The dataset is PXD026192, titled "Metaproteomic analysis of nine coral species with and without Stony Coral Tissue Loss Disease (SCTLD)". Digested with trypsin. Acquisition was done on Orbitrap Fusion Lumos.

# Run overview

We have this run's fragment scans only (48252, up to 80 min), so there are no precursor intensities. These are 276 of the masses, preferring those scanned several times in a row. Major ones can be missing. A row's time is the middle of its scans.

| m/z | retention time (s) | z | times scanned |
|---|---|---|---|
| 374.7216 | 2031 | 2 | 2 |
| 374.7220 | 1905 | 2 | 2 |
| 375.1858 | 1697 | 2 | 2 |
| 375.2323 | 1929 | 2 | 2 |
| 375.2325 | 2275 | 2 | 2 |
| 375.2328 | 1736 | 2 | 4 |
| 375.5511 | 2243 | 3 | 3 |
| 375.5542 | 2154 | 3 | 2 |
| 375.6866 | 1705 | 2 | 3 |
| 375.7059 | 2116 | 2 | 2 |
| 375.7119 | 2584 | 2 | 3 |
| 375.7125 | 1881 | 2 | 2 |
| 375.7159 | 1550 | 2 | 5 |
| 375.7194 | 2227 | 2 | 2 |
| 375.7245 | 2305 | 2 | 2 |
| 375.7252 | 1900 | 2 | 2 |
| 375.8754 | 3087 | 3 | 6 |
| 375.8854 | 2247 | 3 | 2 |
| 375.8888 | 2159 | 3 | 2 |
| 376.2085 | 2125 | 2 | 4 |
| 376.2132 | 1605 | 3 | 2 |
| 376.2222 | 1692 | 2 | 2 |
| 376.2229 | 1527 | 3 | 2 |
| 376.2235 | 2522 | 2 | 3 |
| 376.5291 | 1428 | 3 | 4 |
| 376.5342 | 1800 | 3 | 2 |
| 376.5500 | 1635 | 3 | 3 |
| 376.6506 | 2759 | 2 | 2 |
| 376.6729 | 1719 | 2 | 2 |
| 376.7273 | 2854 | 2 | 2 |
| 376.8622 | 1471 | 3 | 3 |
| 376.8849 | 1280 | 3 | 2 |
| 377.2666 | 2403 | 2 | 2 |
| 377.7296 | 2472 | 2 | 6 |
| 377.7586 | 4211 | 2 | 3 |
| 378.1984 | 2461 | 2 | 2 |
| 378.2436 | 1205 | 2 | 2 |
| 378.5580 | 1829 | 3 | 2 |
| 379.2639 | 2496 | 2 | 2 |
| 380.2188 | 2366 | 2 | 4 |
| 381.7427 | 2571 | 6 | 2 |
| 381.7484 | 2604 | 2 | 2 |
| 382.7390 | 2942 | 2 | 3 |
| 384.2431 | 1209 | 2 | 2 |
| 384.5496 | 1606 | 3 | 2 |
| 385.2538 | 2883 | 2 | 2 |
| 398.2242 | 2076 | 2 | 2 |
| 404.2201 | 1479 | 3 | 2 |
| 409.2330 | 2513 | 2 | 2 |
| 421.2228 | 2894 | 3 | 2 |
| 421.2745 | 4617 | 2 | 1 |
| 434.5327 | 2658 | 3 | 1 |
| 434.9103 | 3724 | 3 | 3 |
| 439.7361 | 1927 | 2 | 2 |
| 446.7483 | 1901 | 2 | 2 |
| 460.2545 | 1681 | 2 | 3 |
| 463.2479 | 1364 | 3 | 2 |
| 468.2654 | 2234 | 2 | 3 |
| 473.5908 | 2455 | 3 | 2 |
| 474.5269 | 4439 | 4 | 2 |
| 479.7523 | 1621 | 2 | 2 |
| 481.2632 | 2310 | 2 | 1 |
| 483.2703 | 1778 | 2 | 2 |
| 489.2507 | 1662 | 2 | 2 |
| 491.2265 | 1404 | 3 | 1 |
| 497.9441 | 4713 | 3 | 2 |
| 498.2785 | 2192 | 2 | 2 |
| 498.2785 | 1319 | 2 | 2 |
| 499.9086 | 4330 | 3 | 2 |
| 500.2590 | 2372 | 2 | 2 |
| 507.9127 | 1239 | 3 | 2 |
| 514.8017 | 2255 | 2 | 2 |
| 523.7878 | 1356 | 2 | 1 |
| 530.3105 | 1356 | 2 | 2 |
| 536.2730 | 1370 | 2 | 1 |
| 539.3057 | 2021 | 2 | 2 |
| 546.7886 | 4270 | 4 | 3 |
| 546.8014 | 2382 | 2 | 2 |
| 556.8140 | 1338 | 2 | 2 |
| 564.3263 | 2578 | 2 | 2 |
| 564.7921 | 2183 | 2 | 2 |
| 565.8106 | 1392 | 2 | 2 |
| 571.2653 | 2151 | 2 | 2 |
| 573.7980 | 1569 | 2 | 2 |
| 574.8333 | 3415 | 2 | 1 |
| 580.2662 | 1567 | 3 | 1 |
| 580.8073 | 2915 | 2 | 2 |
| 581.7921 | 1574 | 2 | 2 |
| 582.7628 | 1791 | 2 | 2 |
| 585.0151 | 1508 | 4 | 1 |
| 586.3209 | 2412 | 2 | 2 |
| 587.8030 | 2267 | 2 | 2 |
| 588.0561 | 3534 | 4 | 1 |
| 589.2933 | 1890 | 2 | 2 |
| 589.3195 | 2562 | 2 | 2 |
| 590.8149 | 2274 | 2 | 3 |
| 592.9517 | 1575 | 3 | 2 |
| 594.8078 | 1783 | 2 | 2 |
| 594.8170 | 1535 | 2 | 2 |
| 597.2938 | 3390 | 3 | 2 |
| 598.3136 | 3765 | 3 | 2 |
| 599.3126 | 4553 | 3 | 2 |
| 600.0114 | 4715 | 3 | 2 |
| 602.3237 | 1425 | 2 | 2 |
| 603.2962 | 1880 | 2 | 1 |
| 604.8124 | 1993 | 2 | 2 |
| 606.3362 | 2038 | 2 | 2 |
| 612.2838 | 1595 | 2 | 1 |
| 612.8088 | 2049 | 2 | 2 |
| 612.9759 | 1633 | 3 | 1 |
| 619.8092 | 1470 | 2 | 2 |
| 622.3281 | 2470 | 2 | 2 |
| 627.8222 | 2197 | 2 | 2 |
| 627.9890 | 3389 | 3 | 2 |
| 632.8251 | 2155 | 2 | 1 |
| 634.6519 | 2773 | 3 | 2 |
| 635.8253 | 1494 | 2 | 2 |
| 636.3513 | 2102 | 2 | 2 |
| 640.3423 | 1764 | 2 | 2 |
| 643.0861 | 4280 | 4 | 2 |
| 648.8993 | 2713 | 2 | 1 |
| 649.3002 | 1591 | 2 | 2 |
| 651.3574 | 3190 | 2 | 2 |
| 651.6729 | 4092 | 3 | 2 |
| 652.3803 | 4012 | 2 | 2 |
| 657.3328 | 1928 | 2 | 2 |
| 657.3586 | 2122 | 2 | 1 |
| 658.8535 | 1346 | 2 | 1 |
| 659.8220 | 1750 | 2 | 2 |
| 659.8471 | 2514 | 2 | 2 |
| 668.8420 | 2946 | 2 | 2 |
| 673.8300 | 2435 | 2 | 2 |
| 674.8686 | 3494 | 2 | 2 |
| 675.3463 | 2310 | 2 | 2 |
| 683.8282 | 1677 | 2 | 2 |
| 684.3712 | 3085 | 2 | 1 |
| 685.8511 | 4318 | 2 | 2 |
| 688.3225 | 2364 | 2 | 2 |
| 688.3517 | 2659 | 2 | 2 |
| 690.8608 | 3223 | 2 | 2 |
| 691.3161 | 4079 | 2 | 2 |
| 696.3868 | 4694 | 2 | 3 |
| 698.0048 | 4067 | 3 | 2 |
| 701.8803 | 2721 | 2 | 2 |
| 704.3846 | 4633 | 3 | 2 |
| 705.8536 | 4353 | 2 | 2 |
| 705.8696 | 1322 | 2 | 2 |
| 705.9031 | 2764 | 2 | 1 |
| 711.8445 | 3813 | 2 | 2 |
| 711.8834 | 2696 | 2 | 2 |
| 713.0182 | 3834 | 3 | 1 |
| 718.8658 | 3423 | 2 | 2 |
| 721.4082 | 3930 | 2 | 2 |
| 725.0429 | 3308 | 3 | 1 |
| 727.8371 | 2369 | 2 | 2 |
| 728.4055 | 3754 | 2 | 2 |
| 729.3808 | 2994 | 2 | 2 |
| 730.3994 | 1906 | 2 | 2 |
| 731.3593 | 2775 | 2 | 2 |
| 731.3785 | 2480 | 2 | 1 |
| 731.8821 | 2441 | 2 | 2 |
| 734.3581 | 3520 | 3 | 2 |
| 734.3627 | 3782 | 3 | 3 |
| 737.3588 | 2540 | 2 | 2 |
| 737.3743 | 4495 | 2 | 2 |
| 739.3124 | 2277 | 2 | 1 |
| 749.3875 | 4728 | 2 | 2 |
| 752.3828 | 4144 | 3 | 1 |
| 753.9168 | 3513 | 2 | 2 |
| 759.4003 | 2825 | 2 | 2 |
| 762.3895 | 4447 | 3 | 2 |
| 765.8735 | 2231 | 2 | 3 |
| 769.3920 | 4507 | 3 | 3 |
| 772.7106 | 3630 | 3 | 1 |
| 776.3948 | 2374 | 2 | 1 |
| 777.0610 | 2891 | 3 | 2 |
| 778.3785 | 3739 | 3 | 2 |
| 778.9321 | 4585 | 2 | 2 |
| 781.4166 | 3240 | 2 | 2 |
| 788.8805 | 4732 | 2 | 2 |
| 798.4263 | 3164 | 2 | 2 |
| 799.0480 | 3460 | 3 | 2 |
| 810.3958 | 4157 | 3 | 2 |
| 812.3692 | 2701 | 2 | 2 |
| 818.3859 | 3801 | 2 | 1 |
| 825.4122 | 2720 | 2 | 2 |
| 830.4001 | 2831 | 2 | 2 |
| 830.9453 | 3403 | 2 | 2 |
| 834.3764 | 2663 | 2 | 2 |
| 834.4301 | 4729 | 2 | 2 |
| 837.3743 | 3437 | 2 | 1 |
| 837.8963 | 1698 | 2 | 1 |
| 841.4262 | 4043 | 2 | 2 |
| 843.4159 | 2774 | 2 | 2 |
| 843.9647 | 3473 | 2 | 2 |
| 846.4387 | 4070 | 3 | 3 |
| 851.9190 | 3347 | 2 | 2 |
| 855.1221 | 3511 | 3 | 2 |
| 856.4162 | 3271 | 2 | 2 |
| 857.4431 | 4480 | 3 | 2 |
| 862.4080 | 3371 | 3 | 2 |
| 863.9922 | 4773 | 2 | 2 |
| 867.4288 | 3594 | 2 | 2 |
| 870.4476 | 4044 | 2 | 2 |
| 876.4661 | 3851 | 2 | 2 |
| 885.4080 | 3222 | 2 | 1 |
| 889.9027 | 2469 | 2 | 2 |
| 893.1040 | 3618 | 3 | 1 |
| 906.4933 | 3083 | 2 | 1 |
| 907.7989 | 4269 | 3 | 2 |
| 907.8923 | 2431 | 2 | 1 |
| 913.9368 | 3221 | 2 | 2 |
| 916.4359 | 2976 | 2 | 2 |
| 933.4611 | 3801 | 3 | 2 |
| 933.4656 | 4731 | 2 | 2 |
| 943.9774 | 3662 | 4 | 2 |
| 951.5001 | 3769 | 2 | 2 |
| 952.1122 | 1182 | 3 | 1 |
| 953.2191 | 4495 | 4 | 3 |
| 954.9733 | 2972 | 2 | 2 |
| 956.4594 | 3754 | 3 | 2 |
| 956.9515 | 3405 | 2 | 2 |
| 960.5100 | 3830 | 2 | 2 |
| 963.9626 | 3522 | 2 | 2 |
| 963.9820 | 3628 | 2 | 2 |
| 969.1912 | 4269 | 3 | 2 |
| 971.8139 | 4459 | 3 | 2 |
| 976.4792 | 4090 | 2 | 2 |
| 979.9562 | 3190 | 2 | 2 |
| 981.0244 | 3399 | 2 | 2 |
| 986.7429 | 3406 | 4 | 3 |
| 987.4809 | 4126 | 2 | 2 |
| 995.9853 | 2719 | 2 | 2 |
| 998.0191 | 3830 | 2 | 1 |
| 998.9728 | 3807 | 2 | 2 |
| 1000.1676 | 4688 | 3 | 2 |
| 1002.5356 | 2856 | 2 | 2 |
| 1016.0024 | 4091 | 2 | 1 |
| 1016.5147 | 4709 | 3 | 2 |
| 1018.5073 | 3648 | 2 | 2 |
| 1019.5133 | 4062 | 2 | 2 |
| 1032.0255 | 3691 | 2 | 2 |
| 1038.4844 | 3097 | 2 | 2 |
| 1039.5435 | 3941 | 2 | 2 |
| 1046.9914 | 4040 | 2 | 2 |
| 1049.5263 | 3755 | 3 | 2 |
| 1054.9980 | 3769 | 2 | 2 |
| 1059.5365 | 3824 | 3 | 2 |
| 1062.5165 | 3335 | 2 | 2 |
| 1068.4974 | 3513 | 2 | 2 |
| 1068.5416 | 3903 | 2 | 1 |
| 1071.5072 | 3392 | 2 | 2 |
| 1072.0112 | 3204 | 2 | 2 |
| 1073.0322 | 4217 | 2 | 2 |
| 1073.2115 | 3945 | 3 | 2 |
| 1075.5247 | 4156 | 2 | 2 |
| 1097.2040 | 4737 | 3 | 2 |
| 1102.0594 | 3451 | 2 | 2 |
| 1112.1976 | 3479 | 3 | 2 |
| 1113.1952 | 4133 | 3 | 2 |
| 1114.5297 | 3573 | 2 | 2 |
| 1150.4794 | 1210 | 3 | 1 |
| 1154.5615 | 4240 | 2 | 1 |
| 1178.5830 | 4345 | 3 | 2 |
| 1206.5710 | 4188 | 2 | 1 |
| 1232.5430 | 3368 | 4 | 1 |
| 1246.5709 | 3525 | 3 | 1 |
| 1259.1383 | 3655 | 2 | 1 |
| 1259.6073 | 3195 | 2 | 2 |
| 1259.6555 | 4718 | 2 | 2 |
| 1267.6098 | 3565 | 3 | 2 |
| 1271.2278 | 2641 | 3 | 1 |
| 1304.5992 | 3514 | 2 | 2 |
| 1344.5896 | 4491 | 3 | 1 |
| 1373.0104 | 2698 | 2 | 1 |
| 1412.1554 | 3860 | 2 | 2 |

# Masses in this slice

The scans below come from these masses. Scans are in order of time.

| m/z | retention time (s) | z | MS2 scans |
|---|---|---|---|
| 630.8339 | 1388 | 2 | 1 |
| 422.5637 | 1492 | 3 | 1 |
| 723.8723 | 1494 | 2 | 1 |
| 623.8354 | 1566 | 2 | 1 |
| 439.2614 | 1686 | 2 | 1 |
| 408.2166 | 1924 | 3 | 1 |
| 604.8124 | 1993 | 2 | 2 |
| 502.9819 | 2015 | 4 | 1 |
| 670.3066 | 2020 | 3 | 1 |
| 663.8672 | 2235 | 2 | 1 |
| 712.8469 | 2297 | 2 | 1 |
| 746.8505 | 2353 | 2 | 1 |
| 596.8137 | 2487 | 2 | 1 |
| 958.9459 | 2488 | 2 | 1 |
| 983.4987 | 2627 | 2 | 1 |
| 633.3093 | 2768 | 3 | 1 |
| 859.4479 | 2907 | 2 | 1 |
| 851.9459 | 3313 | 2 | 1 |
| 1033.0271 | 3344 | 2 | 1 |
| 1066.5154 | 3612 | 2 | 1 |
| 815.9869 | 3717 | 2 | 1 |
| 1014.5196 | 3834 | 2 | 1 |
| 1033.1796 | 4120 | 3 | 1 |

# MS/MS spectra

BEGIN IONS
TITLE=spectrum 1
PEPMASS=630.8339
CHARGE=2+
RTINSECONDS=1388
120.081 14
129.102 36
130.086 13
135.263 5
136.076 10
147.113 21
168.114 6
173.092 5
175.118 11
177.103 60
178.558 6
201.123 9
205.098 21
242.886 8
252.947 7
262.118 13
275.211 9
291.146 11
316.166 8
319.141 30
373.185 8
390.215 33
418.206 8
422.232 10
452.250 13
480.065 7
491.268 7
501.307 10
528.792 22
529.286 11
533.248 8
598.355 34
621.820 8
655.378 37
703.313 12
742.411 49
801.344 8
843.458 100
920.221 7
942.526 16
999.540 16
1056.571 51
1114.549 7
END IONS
Peak annotations: imm. F 120.081, y1-18 129.102, y1-17 130.086, y1 147.113, a2 177.103, int(VT) 201.123, b2 205.098, b3 262.118, y2 275.211, a4 291.146, b4 319.141, a5 390.215, b5 418.206, y8^2+ 422.232, int(PPEK) 452.250, y10-18^2+ 491.268, y4 501.307, y11^2+ 528.792, y5 598.355, parent-18^2+ 621.820, y6 655.378, y7 742.411, y8 843.458, y9 942.526, y10 999.540, y11 1056.571, b12 1114.549
Assignment: GFGGVTSGPPEKK 0.99

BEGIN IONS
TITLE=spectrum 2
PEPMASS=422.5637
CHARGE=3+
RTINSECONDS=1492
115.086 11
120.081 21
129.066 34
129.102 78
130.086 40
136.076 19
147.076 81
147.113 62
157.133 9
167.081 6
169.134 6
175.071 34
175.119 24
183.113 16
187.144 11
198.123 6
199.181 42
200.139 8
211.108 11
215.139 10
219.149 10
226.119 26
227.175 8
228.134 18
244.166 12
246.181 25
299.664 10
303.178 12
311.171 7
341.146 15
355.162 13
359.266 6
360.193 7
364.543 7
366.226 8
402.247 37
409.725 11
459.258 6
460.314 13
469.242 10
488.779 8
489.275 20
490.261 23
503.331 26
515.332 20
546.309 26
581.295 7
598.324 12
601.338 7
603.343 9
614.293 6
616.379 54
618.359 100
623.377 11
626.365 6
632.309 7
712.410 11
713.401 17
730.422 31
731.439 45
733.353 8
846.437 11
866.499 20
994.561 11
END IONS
Peak annotations: y1-18 129.102, y1-17 130.086, imm. Y 136.076, a2 147.076, y1 147.113, b2 175.071, y2 246.181, int(PQD) 341.146, y3 359.266, y9^3+ 364.543, y4 460.314, int(PQDK) 469.242, y8-18^2+ 488.779, y9^2+ 546.309, y5 623.377, int(PQDKYT) 733.353, y7 866.499, y8 994.561
Assignment: SSPQDKYTLVK 0.99

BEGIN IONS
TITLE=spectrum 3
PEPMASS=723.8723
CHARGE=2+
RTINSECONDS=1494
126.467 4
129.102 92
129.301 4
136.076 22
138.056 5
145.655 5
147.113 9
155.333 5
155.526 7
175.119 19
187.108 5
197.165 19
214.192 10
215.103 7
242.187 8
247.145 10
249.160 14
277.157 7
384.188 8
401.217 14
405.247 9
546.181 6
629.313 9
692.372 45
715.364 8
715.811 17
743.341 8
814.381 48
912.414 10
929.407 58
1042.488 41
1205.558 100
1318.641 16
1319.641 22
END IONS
Peak annotations: imm. Y 136.076, y1 175.119, a2 214.192, b2 242.187, int(IY-28) 249.160, int(IY) 277.157, y3-17 384.188, y3 401.217, b3 405.247, parent-17^2+ 715.364, y6 743.341, y7 814.381, y8 929.407, y9 1042.488, y10 1205.558, y11 1318.641, y11 iso1 1319.641
Assignment: KIYIDANNNPER 0.99

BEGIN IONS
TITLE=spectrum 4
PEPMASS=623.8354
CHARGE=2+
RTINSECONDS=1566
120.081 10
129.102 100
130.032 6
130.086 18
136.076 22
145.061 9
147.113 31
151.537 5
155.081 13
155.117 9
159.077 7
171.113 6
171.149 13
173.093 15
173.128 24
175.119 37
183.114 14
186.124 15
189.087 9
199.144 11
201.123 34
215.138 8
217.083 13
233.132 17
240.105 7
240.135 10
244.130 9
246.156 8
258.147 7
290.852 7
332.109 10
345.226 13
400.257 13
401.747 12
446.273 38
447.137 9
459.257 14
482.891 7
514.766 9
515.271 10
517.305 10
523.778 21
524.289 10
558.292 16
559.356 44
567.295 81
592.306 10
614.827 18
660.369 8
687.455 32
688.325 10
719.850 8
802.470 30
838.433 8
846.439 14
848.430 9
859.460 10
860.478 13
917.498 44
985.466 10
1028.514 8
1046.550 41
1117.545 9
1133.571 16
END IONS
Peak annotations: int(VA) 171.113, a2 173.128, y1 175.119, b2-18 183.114, int(SE-28) 189.087, b2 201.123, int(LT) 215.138, int(SE) 217.083, int(DK) 244.130, y2 246.156, int(SED) 332.109, y3 345.226, y7^2+ 401.747, y4 446.273, int(SEDD) 447.137, y8^2+ 459.257, y9-18^2+ 514.766, y9-17^2+ 515.271, y9^2+ 523.778, y10-18^2+ 558.292, y5 559.356, y10^2+ 567.295, parent-18^2+ 614.827, y6 687.455, y7 802.470, y8 917.498, y9 1046.550, y10 1133.571
Assignment: LSEDDKLTVAR 0.99

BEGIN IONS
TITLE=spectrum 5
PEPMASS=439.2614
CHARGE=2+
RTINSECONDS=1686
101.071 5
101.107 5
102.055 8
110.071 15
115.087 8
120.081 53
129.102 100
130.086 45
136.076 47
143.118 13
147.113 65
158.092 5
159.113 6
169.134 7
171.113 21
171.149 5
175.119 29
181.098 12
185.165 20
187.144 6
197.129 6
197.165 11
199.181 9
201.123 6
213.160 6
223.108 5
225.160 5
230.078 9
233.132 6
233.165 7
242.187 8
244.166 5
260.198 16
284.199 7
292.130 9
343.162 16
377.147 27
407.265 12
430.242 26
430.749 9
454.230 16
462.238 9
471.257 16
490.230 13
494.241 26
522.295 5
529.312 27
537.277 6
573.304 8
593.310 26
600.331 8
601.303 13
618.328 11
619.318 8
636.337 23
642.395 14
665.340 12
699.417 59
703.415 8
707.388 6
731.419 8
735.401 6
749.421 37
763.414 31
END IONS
Peak annotations: a1 101.107, imm. F 120.081, y1-18 129.102, y1-17 130.086, y1 147.113, b2-17 225.160, b2 242.187, y2 260.198, int(LND) 343.162, int(NDF) 377.147, y3 407.265, parent-17^2+ 430.749, b4-17 454.230, b4 471.257, int(LNDF) 490.230, y4 522.295, b5-17 601.303, b5 618.328, y5 636.337, y6 749.421
Assignment: KLNDFIK 0.98

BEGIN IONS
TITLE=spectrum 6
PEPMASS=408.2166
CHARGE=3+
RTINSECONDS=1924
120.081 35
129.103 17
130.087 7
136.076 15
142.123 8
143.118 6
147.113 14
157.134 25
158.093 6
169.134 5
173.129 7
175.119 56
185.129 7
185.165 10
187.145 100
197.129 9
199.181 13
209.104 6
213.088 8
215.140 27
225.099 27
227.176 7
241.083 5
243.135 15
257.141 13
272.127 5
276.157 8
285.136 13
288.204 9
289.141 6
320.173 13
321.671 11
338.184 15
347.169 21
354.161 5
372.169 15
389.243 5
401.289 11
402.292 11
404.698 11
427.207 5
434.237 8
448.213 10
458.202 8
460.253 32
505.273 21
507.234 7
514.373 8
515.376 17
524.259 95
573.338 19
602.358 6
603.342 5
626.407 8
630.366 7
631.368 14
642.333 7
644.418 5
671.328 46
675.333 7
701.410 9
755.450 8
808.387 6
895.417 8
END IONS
Peak annotations: imm. F 120.081, y1-17 158.093, y1 175.119, a2 187.145, b2-18 197.129, b2 215.140, int(HF-28) 257.141, int(HF) 285.136, int(VTH-18) 320.173, int(VTH) 338.184, y6^2+ 404.698, y3 427.207, y4-17 507.234, y4 524.259, y5 671.328, y6 808.387
Assignment: TLVTHFPHDR 0.95

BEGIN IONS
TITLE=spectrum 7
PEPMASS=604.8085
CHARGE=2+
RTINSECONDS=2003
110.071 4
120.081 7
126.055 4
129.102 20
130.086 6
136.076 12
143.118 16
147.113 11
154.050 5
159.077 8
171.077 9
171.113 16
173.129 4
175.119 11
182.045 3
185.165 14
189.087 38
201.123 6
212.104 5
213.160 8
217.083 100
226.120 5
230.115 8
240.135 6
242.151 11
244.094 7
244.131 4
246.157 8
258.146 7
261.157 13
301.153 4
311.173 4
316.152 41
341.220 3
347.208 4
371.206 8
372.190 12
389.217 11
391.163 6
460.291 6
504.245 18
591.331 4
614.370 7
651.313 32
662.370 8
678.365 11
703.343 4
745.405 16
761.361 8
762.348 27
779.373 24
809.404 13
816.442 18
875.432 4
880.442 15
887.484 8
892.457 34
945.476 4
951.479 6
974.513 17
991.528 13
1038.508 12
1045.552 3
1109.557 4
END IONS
Peak annotations: a2 143.118, b2 171.113, y1 175.119, b3-18 240.135, y2 246.157, b3 258.146, b4-18 311.173, y3 347.208, y4 460.291, y5 591.331, y6 662.370, y7-64 745.405, y7 809.404, y8-64 816.442, y8 880.442, y9-64 887.484, y9 951.479, y10-64 974.513, y10 1038.508, y11-64 1045.552, y11 1109.557
Assignment: VASAAM[Oxidation]AMLTAR 0.95

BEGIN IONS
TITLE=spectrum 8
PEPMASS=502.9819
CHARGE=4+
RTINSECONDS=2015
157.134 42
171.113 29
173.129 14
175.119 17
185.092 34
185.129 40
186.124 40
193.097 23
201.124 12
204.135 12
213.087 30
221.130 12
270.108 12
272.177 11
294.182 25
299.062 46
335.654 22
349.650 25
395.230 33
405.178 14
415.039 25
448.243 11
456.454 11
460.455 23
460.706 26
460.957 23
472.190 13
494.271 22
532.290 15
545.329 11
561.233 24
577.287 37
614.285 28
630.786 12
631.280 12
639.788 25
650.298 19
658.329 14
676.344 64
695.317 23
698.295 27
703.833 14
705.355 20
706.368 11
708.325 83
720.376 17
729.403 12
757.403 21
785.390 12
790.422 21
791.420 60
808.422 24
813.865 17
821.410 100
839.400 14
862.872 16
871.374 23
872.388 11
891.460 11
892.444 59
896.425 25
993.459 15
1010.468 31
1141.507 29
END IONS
Peak annotations: b2 171.113, int(PDG) 270.108, y2 294.182, y3 395.230, y16^4+ 460.455, y16^4+ iso1 460.706, y16^4+ iso2 460.957, y4 532.290, int(PDGYQ) 561.233, y11-18^2+ 630.786, y11-17^2+ 631.280, y11^2+ 639.788, y6-18 658.329, y6 676.344, y14^2+ 813.865, y7 839.400, y15^2+ 871.374, y8 896.425, y9 1010.468, y10 1141.507
Assignment: GIPDGYQHMNGYGSHTFK 0.99

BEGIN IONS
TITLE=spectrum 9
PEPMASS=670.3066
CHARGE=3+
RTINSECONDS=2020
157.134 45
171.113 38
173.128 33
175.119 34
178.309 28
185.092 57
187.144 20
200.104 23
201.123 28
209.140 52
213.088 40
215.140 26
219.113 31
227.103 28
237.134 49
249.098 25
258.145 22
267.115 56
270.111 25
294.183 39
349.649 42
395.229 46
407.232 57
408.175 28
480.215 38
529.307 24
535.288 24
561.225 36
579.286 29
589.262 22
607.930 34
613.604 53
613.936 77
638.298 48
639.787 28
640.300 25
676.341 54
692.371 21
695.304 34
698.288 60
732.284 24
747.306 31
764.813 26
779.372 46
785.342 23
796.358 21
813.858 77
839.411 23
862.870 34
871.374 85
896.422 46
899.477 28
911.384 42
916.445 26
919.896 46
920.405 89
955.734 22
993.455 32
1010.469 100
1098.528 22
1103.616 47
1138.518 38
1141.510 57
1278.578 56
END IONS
Same neutral mass as scan 8, in a different charge state and at about the same time. Recurring here: that scan's y6, y7, y8, y9, y10, y11^2+, y14^2+ and y15^2+.
Peak annotations: b2 171.113, y2 294.183, y3 395.229, y16^3+ 613.604, y16^3+ iso1 613.936, y11^2+ 639.787, y6 676.341, y12-17^2+ 695.304, int(PDGYQH) 698.288, y13^2+ 785.342, y14^2+ 813.858, y7 839.411, y15-17^2+ 862.870, y15^2+ 871.374, y8 896.422, y16-17^2+ 911.384, y16^2+ 919.896, y16^2+ iso1 920.405, y9 1010.469, y10 1141.510, y11 1278.578
Assignment: GIPDGYQHMNGYGSHTFK 0.99

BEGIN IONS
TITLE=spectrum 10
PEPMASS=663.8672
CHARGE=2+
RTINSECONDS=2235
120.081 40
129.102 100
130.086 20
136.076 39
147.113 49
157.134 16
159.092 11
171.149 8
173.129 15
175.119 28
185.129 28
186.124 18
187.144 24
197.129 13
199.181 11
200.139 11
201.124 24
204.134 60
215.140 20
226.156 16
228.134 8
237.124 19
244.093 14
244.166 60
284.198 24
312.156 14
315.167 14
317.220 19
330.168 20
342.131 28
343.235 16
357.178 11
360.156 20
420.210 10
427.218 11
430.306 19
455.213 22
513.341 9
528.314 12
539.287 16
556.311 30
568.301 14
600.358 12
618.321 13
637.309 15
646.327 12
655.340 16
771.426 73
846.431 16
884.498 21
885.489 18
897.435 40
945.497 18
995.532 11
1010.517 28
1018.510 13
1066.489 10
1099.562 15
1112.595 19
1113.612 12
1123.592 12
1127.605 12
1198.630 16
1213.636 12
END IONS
Peak annotations: -
Assignment: not identified

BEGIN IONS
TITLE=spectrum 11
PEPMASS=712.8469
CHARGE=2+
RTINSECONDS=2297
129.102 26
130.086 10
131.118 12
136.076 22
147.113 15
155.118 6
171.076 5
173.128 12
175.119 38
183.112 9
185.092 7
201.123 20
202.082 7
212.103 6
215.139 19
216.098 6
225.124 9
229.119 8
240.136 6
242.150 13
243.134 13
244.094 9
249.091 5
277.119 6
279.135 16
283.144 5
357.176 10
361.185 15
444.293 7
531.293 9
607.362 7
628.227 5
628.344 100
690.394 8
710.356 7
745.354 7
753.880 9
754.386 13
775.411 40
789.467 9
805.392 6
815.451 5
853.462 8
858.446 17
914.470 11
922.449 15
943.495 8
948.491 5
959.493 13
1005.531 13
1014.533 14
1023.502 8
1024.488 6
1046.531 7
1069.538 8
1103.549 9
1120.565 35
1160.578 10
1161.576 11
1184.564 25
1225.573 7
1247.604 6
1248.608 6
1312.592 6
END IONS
Peak annotations: imm. Y 136.076, a2 173.128, y1 175.119, b2-18 183.112, b2 201.123, int(SGG) 202.082, b3-18 240.136, int(GIA) 242.150, int(GIAD) 357.176, y3 361.185, y5 531.293, y6 628.344, y8 922.449, y9 1023.502
Assignment: LSGGSTMYPGIADR 0.99

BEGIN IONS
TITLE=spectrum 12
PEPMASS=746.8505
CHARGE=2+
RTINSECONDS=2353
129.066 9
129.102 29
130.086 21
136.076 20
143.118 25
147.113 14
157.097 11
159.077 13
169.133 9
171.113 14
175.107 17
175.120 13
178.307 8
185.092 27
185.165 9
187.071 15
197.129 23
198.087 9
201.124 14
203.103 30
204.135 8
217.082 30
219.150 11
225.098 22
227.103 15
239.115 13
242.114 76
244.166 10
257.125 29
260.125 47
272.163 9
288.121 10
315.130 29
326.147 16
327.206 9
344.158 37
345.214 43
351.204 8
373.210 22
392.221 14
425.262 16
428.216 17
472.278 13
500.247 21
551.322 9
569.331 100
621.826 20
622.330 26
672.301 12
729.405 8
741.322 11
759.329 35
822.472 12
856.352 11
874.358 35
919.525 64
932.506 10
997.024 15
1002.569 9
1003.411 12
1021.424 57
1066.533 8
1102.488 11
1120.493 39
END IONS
Peak annotations: int(GV-28) 129.102, int(GI-28) 143.118, int(GV) 157.097, int(TG) 159.077, int(GI) 171.113, a2 175.107, b2-18 185.092, b2 203.103, int(SH) 225.098, y2-18 239.115, b3-18 242.114, y2 257.125, b3 260.125, int(TGI) 272.163, y3-18 326.147, y3 344.158, a4 345.214, b4 373.210, b5 472.278, y5 500.247, y7 672.301, y8-18 741.322, y8 759.329, y9-18 856.352, y9 874.358, y10-18 1003.411, y10 1021.424, y11-18 1102.488, y11 1120.493
Assignment: TTGIVFDSGDGVSHT 0.99

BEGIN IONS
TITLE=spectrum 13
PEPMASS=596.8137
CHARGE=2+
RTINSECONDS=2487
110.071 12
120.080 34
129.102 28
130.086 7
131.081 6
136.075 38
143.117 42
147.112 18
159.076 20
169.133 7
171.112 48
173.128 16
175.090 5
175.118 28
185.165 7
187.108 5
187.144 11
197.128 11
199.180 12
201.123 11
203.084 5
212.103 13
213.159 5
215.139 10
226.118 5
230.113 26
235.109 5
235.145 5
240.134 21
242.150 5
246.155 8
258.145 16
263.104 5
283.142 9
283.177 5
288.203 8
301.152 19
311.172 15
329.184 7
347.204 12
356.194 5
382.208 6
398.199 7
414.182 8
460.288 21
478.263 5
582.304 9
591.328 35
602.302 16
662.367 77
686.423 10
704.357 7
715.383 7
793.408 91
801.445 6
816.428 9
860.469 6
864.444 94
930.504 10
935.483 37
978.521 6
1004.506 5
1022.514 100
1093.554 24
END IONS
Against scan 7, this peptide measures about 15.99 Da lighter. Shared peaks include that scan's b2, b3, y1, y2, y3, y4, y5 and y6. Moved by the same mass: scan 7's y7 to 793.408, y8 to 864.444, y9 to 935.483, y10 to 1022.514, y11 to 1093.554.
Peak annotations: int(AS-28) 131.081, a2 143.117, int(AS) 159.076, b2 171.112, int(AM-28) 175.090, y1 175.118, int(LT-28) 187.144, int(LT-18) 197.128, int(AM) 203.084, int(ASA-18) 212.103, int(LT) 215.139, int(ASA) 230.113, b3-18 240.134, y2 246.155, b3 258.145, int(ASAA) 301.152, b4-18 311.172, b4 329.184, y3 347.204, b5-18 382.208, y4 460.288, y5 591.328, b7 602.302, y6 662.367, y7 793.408, y8 864.444, y9 935.483, y10-18 1004.506, y10 1022.514, y11 1093.554
Assignment: VASAAMAMLTAR 0.99

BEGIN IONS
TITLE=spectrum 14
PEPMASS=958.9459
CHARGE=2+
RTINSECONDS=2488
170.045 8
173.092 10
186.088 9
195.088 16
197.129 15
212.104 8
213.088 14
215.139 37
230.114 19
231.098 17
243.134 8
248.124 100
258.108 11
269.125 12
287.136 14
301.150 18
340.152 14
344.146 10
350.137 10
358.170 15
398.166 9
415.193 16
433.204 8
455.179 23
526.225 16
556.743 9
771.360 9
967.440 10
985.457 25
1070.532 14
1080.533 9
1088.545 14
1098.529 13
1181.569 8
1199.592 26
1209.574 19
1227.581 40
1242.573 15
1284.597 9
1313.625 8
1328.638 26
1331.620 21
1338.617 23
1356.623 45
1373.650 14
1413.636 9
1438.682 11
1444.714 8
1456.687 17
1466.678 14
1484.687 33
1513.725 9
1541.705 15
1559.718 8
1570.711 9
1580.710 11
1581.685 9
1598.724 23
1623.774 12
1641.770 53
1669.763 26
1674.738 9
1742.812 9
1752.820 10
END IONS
Peak annotations: int(AT) 173.092, int(QG) 186.088, a2 215.139, y2-18 230.114, y2-17 231.098, b2 243.134, y2 248.124, int(EQ) 258.108, int(GGAT) 287.136, y3-18 301.150, b3-18 340.152, int(LDD) 344.146, y4-18 358.170, y5-18 415.193, y5 433.204, b4-18 455.179, b13^2+ 771.360, b8-18 967.440, b8 985.457, y10-18 1070.532, b9-18 1080.533, y10 1088.545, b9 1098.529, a10 1199.592, b10-18 1209.574, b10 1227.581, y12-18 1313.625, a11 1328.638, y12 1331.620, b11-18 1338.617, b11 1356.623, y13 1444.714, a12 1456.687, b12-18 1466.678, b12 1484.687, b13 1541.705, y14 1559.718, b14-18 1580.710, b14-17 1581.685, b14 1598.724, a15 1641.770, b15 1669.763, y15 1674.738, b16-18 1752.820
Assignment: ELDDLNERLEEQGGATQ 0.99

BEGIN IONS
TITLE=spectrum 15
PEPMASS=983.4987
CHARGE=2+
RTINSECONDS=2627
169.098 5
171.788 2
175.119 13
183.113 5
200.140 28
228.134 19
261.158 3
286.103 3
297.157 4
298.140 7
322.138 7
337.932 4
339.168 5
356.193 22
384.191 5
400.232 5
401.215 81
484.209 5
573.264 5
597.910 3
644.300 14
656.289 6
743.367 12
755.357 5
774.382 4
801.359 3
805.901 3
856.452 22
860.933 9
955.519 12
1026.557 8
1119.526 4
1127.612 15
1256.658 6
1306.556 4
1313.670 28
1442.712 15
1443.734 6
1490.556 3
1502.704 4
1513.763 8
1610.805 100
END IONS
Peak annotations: int(PA) 169.098, y1 175.119, a2 200.140, b2 228.134, int(QPA) 297.157, int(PAE) 298.140, b3-17 339.168, b3 356.193, y3-17 384.191, y3 401.215, y5 573.264, y6 644.300, y7 743.367, y16^2+ 805.901, y8 856.452, y17-18^2+ 860.933, y9 955.519, y10 1026.557, y12 1256.658, y13 1313.670, y14 1442.712, y15 1513.763, y16 1610.805
Assignment: NLQPAEGE[Methyl]SAVLVAGDPER 0.40

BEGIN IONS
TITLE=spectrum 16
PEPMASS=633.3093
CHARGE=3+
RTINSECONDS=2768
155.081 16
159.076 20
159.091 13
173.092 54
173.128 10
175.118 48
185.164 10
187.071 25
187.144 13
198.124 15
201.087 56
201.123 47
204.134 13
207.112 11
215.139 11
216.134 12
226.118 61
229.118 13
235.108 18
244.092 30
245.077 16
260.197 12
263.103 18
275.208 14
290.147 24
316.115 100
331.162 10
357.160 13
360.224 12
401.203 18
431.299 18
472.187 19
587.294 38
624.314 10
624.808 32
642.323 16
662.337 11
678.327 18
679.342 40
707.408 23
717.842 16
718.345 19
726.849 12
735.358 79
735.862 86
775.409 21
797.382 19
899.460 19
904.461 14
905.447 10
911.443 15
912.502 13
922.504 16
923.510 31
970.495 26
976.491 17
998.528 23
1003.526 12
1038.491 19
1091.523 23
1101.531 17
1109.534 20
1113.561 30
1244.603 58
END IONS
Peak annotations: a2 173.092, b2 201.087, y2 275.208, b3 316.115, int(PQM) 357.160, y4 431.299, int(PQMD) 472.187, y12-17^2+ 678.327, y6 707.408, y13-17^2+ 726.849, y13^2+ 735.358, y13^2+ iso1 735.862, y9 998.528, y10 1113.561, y11 1244.603
Assignment: AEDIPQMDSGFFEGVKK 0.99

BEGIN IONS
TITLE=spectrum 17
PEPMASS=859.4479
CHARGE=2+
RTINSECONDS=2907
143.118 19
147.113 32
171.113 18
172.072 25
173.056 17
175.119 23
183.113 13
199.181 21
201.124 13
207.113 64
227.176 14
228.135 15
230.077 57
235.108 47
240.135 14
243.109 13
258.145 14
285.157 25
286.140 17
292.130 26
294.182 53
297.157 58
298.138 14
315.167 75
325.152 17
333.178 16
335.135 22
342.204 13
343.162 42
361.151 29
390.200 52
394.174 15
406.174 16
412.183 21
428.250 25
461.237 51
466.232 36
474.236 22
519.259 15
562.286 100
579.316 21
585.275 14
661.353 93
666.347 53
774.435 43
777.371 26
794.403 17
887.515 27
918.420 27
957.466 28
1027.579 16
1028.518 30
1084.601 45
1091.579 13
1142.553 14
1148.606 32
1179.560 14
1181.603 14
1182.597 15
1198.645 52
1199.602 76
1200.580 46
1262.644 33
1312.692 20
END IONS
Peak annotations: y1 147.113, b2 173.056, b3 230.077, y2-18 258.145, int(LNG) 285.157, int(DGL) 286.140, y3-18 315.167, b4-18 325.152, y3 333.178, b4 343.162, y4 390.200, y5 461.237, y6 562.286, y7 661.353, y8 774.435, y9 887.515, y11-64 1027.579, y12-64 1084.601, y11 1091.579, y12 1148.606, y13-64 1198.645, y13 1262.644
Assignment: GDGLLNGGM[Oxidation]LIVTAGGEK 0.99

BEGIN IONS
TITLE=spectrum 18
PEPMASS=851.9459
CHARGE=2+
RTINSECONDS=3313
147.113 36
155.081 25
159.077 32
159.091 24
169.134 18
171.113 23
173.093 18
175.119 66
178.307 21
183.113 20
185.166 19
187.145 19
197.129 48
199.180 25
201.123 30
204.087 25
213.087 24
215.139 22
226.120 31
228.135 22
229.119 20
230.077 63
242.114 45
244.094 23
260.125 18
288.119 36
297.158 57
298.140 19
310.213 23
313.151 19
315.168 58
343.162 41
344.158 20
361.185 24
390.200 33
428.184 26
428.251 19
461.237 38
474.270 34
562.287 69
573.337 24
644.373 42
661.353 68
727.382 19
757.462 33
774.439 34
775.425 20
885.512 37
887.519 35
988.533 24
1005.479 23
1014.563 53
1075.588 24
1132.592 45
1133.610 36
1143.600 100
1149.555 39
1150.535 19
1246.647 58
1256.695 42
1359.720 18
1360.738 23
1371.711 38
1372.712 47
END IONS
Peak annotations: y1 147.113, b3 230.077, int(GGE) 244.094, y3-18 315.168, b4 343.162, y4 390.200, y5 461.237, y6 562.287, y7 661.353, y8 774.439, y9 887.519, y11 1075.588, y13 1246.647, y14 1359.720
Assignment: GDGLLNGGMLIVTAGGEK at M+1 0.99

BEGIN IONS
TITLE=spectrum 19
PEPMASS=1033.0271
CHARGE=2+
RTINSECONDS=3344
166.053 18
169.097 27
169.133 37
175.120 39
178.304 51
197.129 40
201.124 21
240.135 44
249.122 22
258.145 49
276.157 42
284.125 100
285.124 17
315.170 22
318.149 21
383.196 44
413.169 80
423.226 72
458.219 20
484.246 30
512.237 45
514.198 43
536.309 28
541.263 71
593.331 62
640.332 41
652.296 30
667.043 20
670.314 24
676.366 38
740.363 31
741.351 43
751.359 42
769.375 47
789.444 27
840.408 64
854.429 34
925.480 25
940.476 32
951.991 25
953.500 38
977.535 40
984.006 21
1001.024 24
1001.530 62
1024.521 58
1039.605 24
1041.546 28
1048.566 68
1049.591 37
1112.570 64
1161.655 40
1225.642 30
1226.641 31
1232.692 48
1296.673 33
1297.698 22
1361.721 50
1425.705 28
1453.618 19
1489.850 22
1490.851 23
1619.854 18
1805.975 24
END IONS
Peak annotations: a2 169.133, b2 197.129, y2-18 258.145, y2 276.157, int(PAD) 284.125, int(LM[Oxidation]G) 318.149, b4 383.196, int(PADE) 413.169, y3 423.226, b5 512.237, y4 536.309, int(PADEK) 541.263, y5 593.331, b6 640.332, y6-64 676.366, y6 740.363, b7-18 751.359, b7 769.375, b8 840.408, y8 940.476, b9 953.500, y9-64 977.535, b10 1024.521, y9 1041.546, y10-64 1048.566, y10 1112.570, y11-64 1161.655, y11 1225.642, y11 iso1 1226.641, y12-64 1232.692, y12 1296.673, y13 1425.705
Assignment: VPADEKEALATSLM[Oxidation]GIFEK 0.90

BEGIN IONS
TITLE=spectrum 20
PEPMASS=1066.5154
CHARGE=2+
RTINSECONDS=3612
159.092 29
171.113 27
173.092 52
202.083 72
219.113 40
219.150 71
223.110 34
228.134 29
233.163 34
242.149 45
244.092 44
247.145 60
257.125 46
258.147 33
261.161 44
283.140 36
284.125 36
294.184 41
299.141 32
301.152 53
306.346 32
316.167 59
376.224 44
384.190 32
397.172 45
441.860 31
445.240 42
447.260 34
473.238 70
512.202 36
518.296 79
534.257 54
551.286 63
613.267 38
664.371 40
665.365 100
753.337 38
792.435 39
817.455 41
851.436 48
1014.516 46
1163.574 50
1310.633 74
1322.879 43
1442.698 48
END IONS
Peak annotations: b2 173.092, int(SNV-18) 283.140, y2 294.184, int(SNV) 301.152, a5 445.240, b5 473.238, y4-17 534.257, y4 551.286, y5 664.371, y6 792.435, y9 1163.574, y10 1310.633
Assignment: ATSNVFAMFDQQQIQEFK 0.90

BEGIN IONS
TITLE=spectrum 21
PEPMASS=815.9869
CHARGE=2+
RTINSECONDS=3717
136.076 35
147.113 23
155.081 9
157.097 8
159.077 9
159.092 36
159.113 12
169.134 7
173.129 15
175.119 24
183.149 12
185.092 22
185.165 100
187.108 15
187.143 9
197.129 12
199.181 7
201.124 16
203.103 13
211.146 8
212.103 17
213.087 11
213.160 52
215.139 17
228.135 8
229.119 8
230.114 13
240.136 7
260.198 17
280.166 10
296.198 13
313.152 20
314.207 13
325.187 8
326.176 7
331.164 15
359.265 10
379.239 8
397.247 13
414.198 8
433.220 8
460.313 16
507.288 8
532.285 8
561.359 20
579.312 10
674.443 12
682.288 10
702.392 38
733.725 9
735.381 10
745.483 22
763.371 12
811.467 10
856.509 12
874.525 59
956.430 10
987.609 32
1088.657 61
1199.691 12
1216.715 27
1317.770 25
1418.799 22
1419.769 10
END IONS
Peak annotations: y1 147.113, int(TV-28) 173.129, int(TT-18) 185.092, a2 185.165, int(IT-28) 187.143, int(IT-18) 197.129, int(TV) 201.124, int(TT) 203.103, int(TQ-18) 212.103, b2 213.160, int(IT) 215.139, int(TQ) 230.114, y2 260.198, b3-18 296.198, int(TTQ-18) 313.152, b3 314.207, int(TTQ) 331.164, y3 359.265, b4-18 397.247, y4 460.313, y5 561.359, y6 674.443, y7 745.483, y8-18 856.509, y8 874.525, y9 987.609, y10 1088.657, y11-17 1199.691, y11 1216.715, y12 1317.770, y13 1418.799
Assignment: VITTQTIEALTTVLK 0.99

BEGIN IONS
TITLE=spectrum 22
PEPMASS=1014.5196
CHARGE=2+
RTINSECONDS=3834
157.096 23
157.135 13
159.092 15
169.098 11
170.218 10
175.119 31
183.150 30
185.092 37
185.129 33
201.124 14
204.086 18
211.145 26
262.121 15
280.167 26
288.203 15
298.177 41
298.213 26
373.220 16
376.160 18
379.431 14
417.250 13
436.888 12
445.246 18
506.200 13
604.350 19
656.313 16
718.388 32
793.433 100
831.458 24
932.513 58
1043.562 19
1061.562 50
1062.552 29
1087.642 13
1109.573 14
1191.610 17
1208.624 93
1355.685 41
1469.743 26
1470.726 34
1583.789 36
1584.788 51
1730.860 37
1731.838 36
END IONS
Peak annotations: a2 157.096, y1 175.119, int(PI-28) 183.150, b2 185.092, int(PI) 211.145, int(FN) 262.121, b3-18 280.167, y2 288.203, b3 298.177, int(FNN) 376.160, a4 417.250, b4 445.246, y6 604.350, b6-17 656.313, y7 718.388, y8 831.458, y9 932.513, y10-18 1043.562, y10 1061.562, y11-17 1191.610, y11 1208.624, y12 1355.685, y13 1469.743, y14 1583.789, y14 iso1 1584.788, y15 1730.860
Assignment: SPIFNNFFETINGASTIR 0.99

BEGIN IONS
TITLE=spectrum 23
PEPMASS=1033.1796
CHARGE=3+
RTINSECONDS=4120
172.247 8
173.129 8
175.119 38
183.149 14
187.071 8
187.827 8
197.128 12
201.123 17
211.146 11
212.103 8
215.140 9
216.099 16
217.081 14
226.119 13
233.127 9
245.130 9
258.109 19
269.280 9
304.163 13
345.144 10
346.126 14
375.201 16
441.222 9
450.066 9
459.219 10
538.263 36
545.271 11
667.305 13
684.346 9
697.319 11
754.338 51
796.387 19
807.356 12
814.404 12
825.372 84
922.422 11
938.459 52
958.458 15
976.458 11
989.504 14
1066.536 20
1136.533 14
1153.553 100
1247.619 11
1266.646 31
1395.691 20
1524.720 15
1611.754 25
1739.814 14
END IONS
Peak annotations: int(LS-28) 173.129, y1 175.119, b2 187.071, int(LS) 201.123, int(QS) 216.099, int(SE) 217.081, b3 258.109, y2 304.163, int(QSE) 345.144, int(SEE) 346.126, y3 375.201, y4 538.263, y5 667.305, y6 754.338, y7-18 807.356, b9-18 814.404, y7 825.372, y8 938.459, b11-18 958.458, b11 976.458, y10-17 1136.533, y10 1153.553, y11 1266.646, y12 1395.691, y13 1524.720, y14 1611.754, y15 1739.814
Assignment: EGALSSSTVGSIVGLQSEEISQIASEYAER 0.99

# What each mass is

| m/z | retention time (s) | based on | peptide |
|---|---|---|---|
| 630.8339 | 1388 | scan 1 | GFGGVTSGPPEKK |
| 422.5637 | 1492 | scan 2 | SSPQDKYTLVK |
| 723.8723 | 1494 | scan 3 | KIYIDANNNPER |
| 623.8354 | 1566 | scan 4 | LSEDDKLTVAR |
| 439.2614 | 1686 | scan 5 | KLNDFIK |
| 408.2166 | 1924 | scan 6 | TLVTHFPHDR |
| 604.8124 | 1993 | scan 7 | VASAAM[Oxidation]AMLTAR |
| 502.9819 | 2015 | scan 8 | GIPDGYQHMNGYGSHTFK |
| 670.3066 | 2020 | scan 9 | GIPDGYQHMNGYGSHTFK |
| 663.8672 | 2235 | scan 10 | unknown |
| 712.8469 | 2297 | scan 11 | LSGGSTMYPGIADR |
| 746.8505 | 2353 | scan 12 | TTGIVFDSGDGVSHT |
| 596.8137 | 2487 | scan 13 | VASAAMAMLTAR |
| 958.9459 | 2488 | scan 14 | ELDDLNERLEEQGGATQ |
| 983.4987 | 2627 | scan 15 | NLQPAEGE[Methyl]SAVLVAGDPER (only a guess) |
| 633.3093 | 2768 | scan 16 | AEDIPQMDSGFFEGVKK |
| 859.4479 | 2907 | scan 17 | GDGLLNGGM[Oxidation]LIVTAGGEK |
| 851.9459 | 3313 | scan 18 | GDGLLNGGMLIVTAGGEK at M+1 |
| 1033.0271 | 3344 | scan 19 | VPADEKEALATSLM[Oxidation]GIFEK |
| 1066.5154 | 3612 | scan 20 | ATSNVFAMFDQQQIQEFK |
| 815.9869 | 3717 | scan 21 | VITTQTIEALTTVLK |
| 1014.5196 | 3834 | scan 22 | SPIFNNFFETINGASTIR |
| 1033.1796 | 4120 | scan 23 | EGALSSSTVGSIVGLQSEEISQIASEYAER |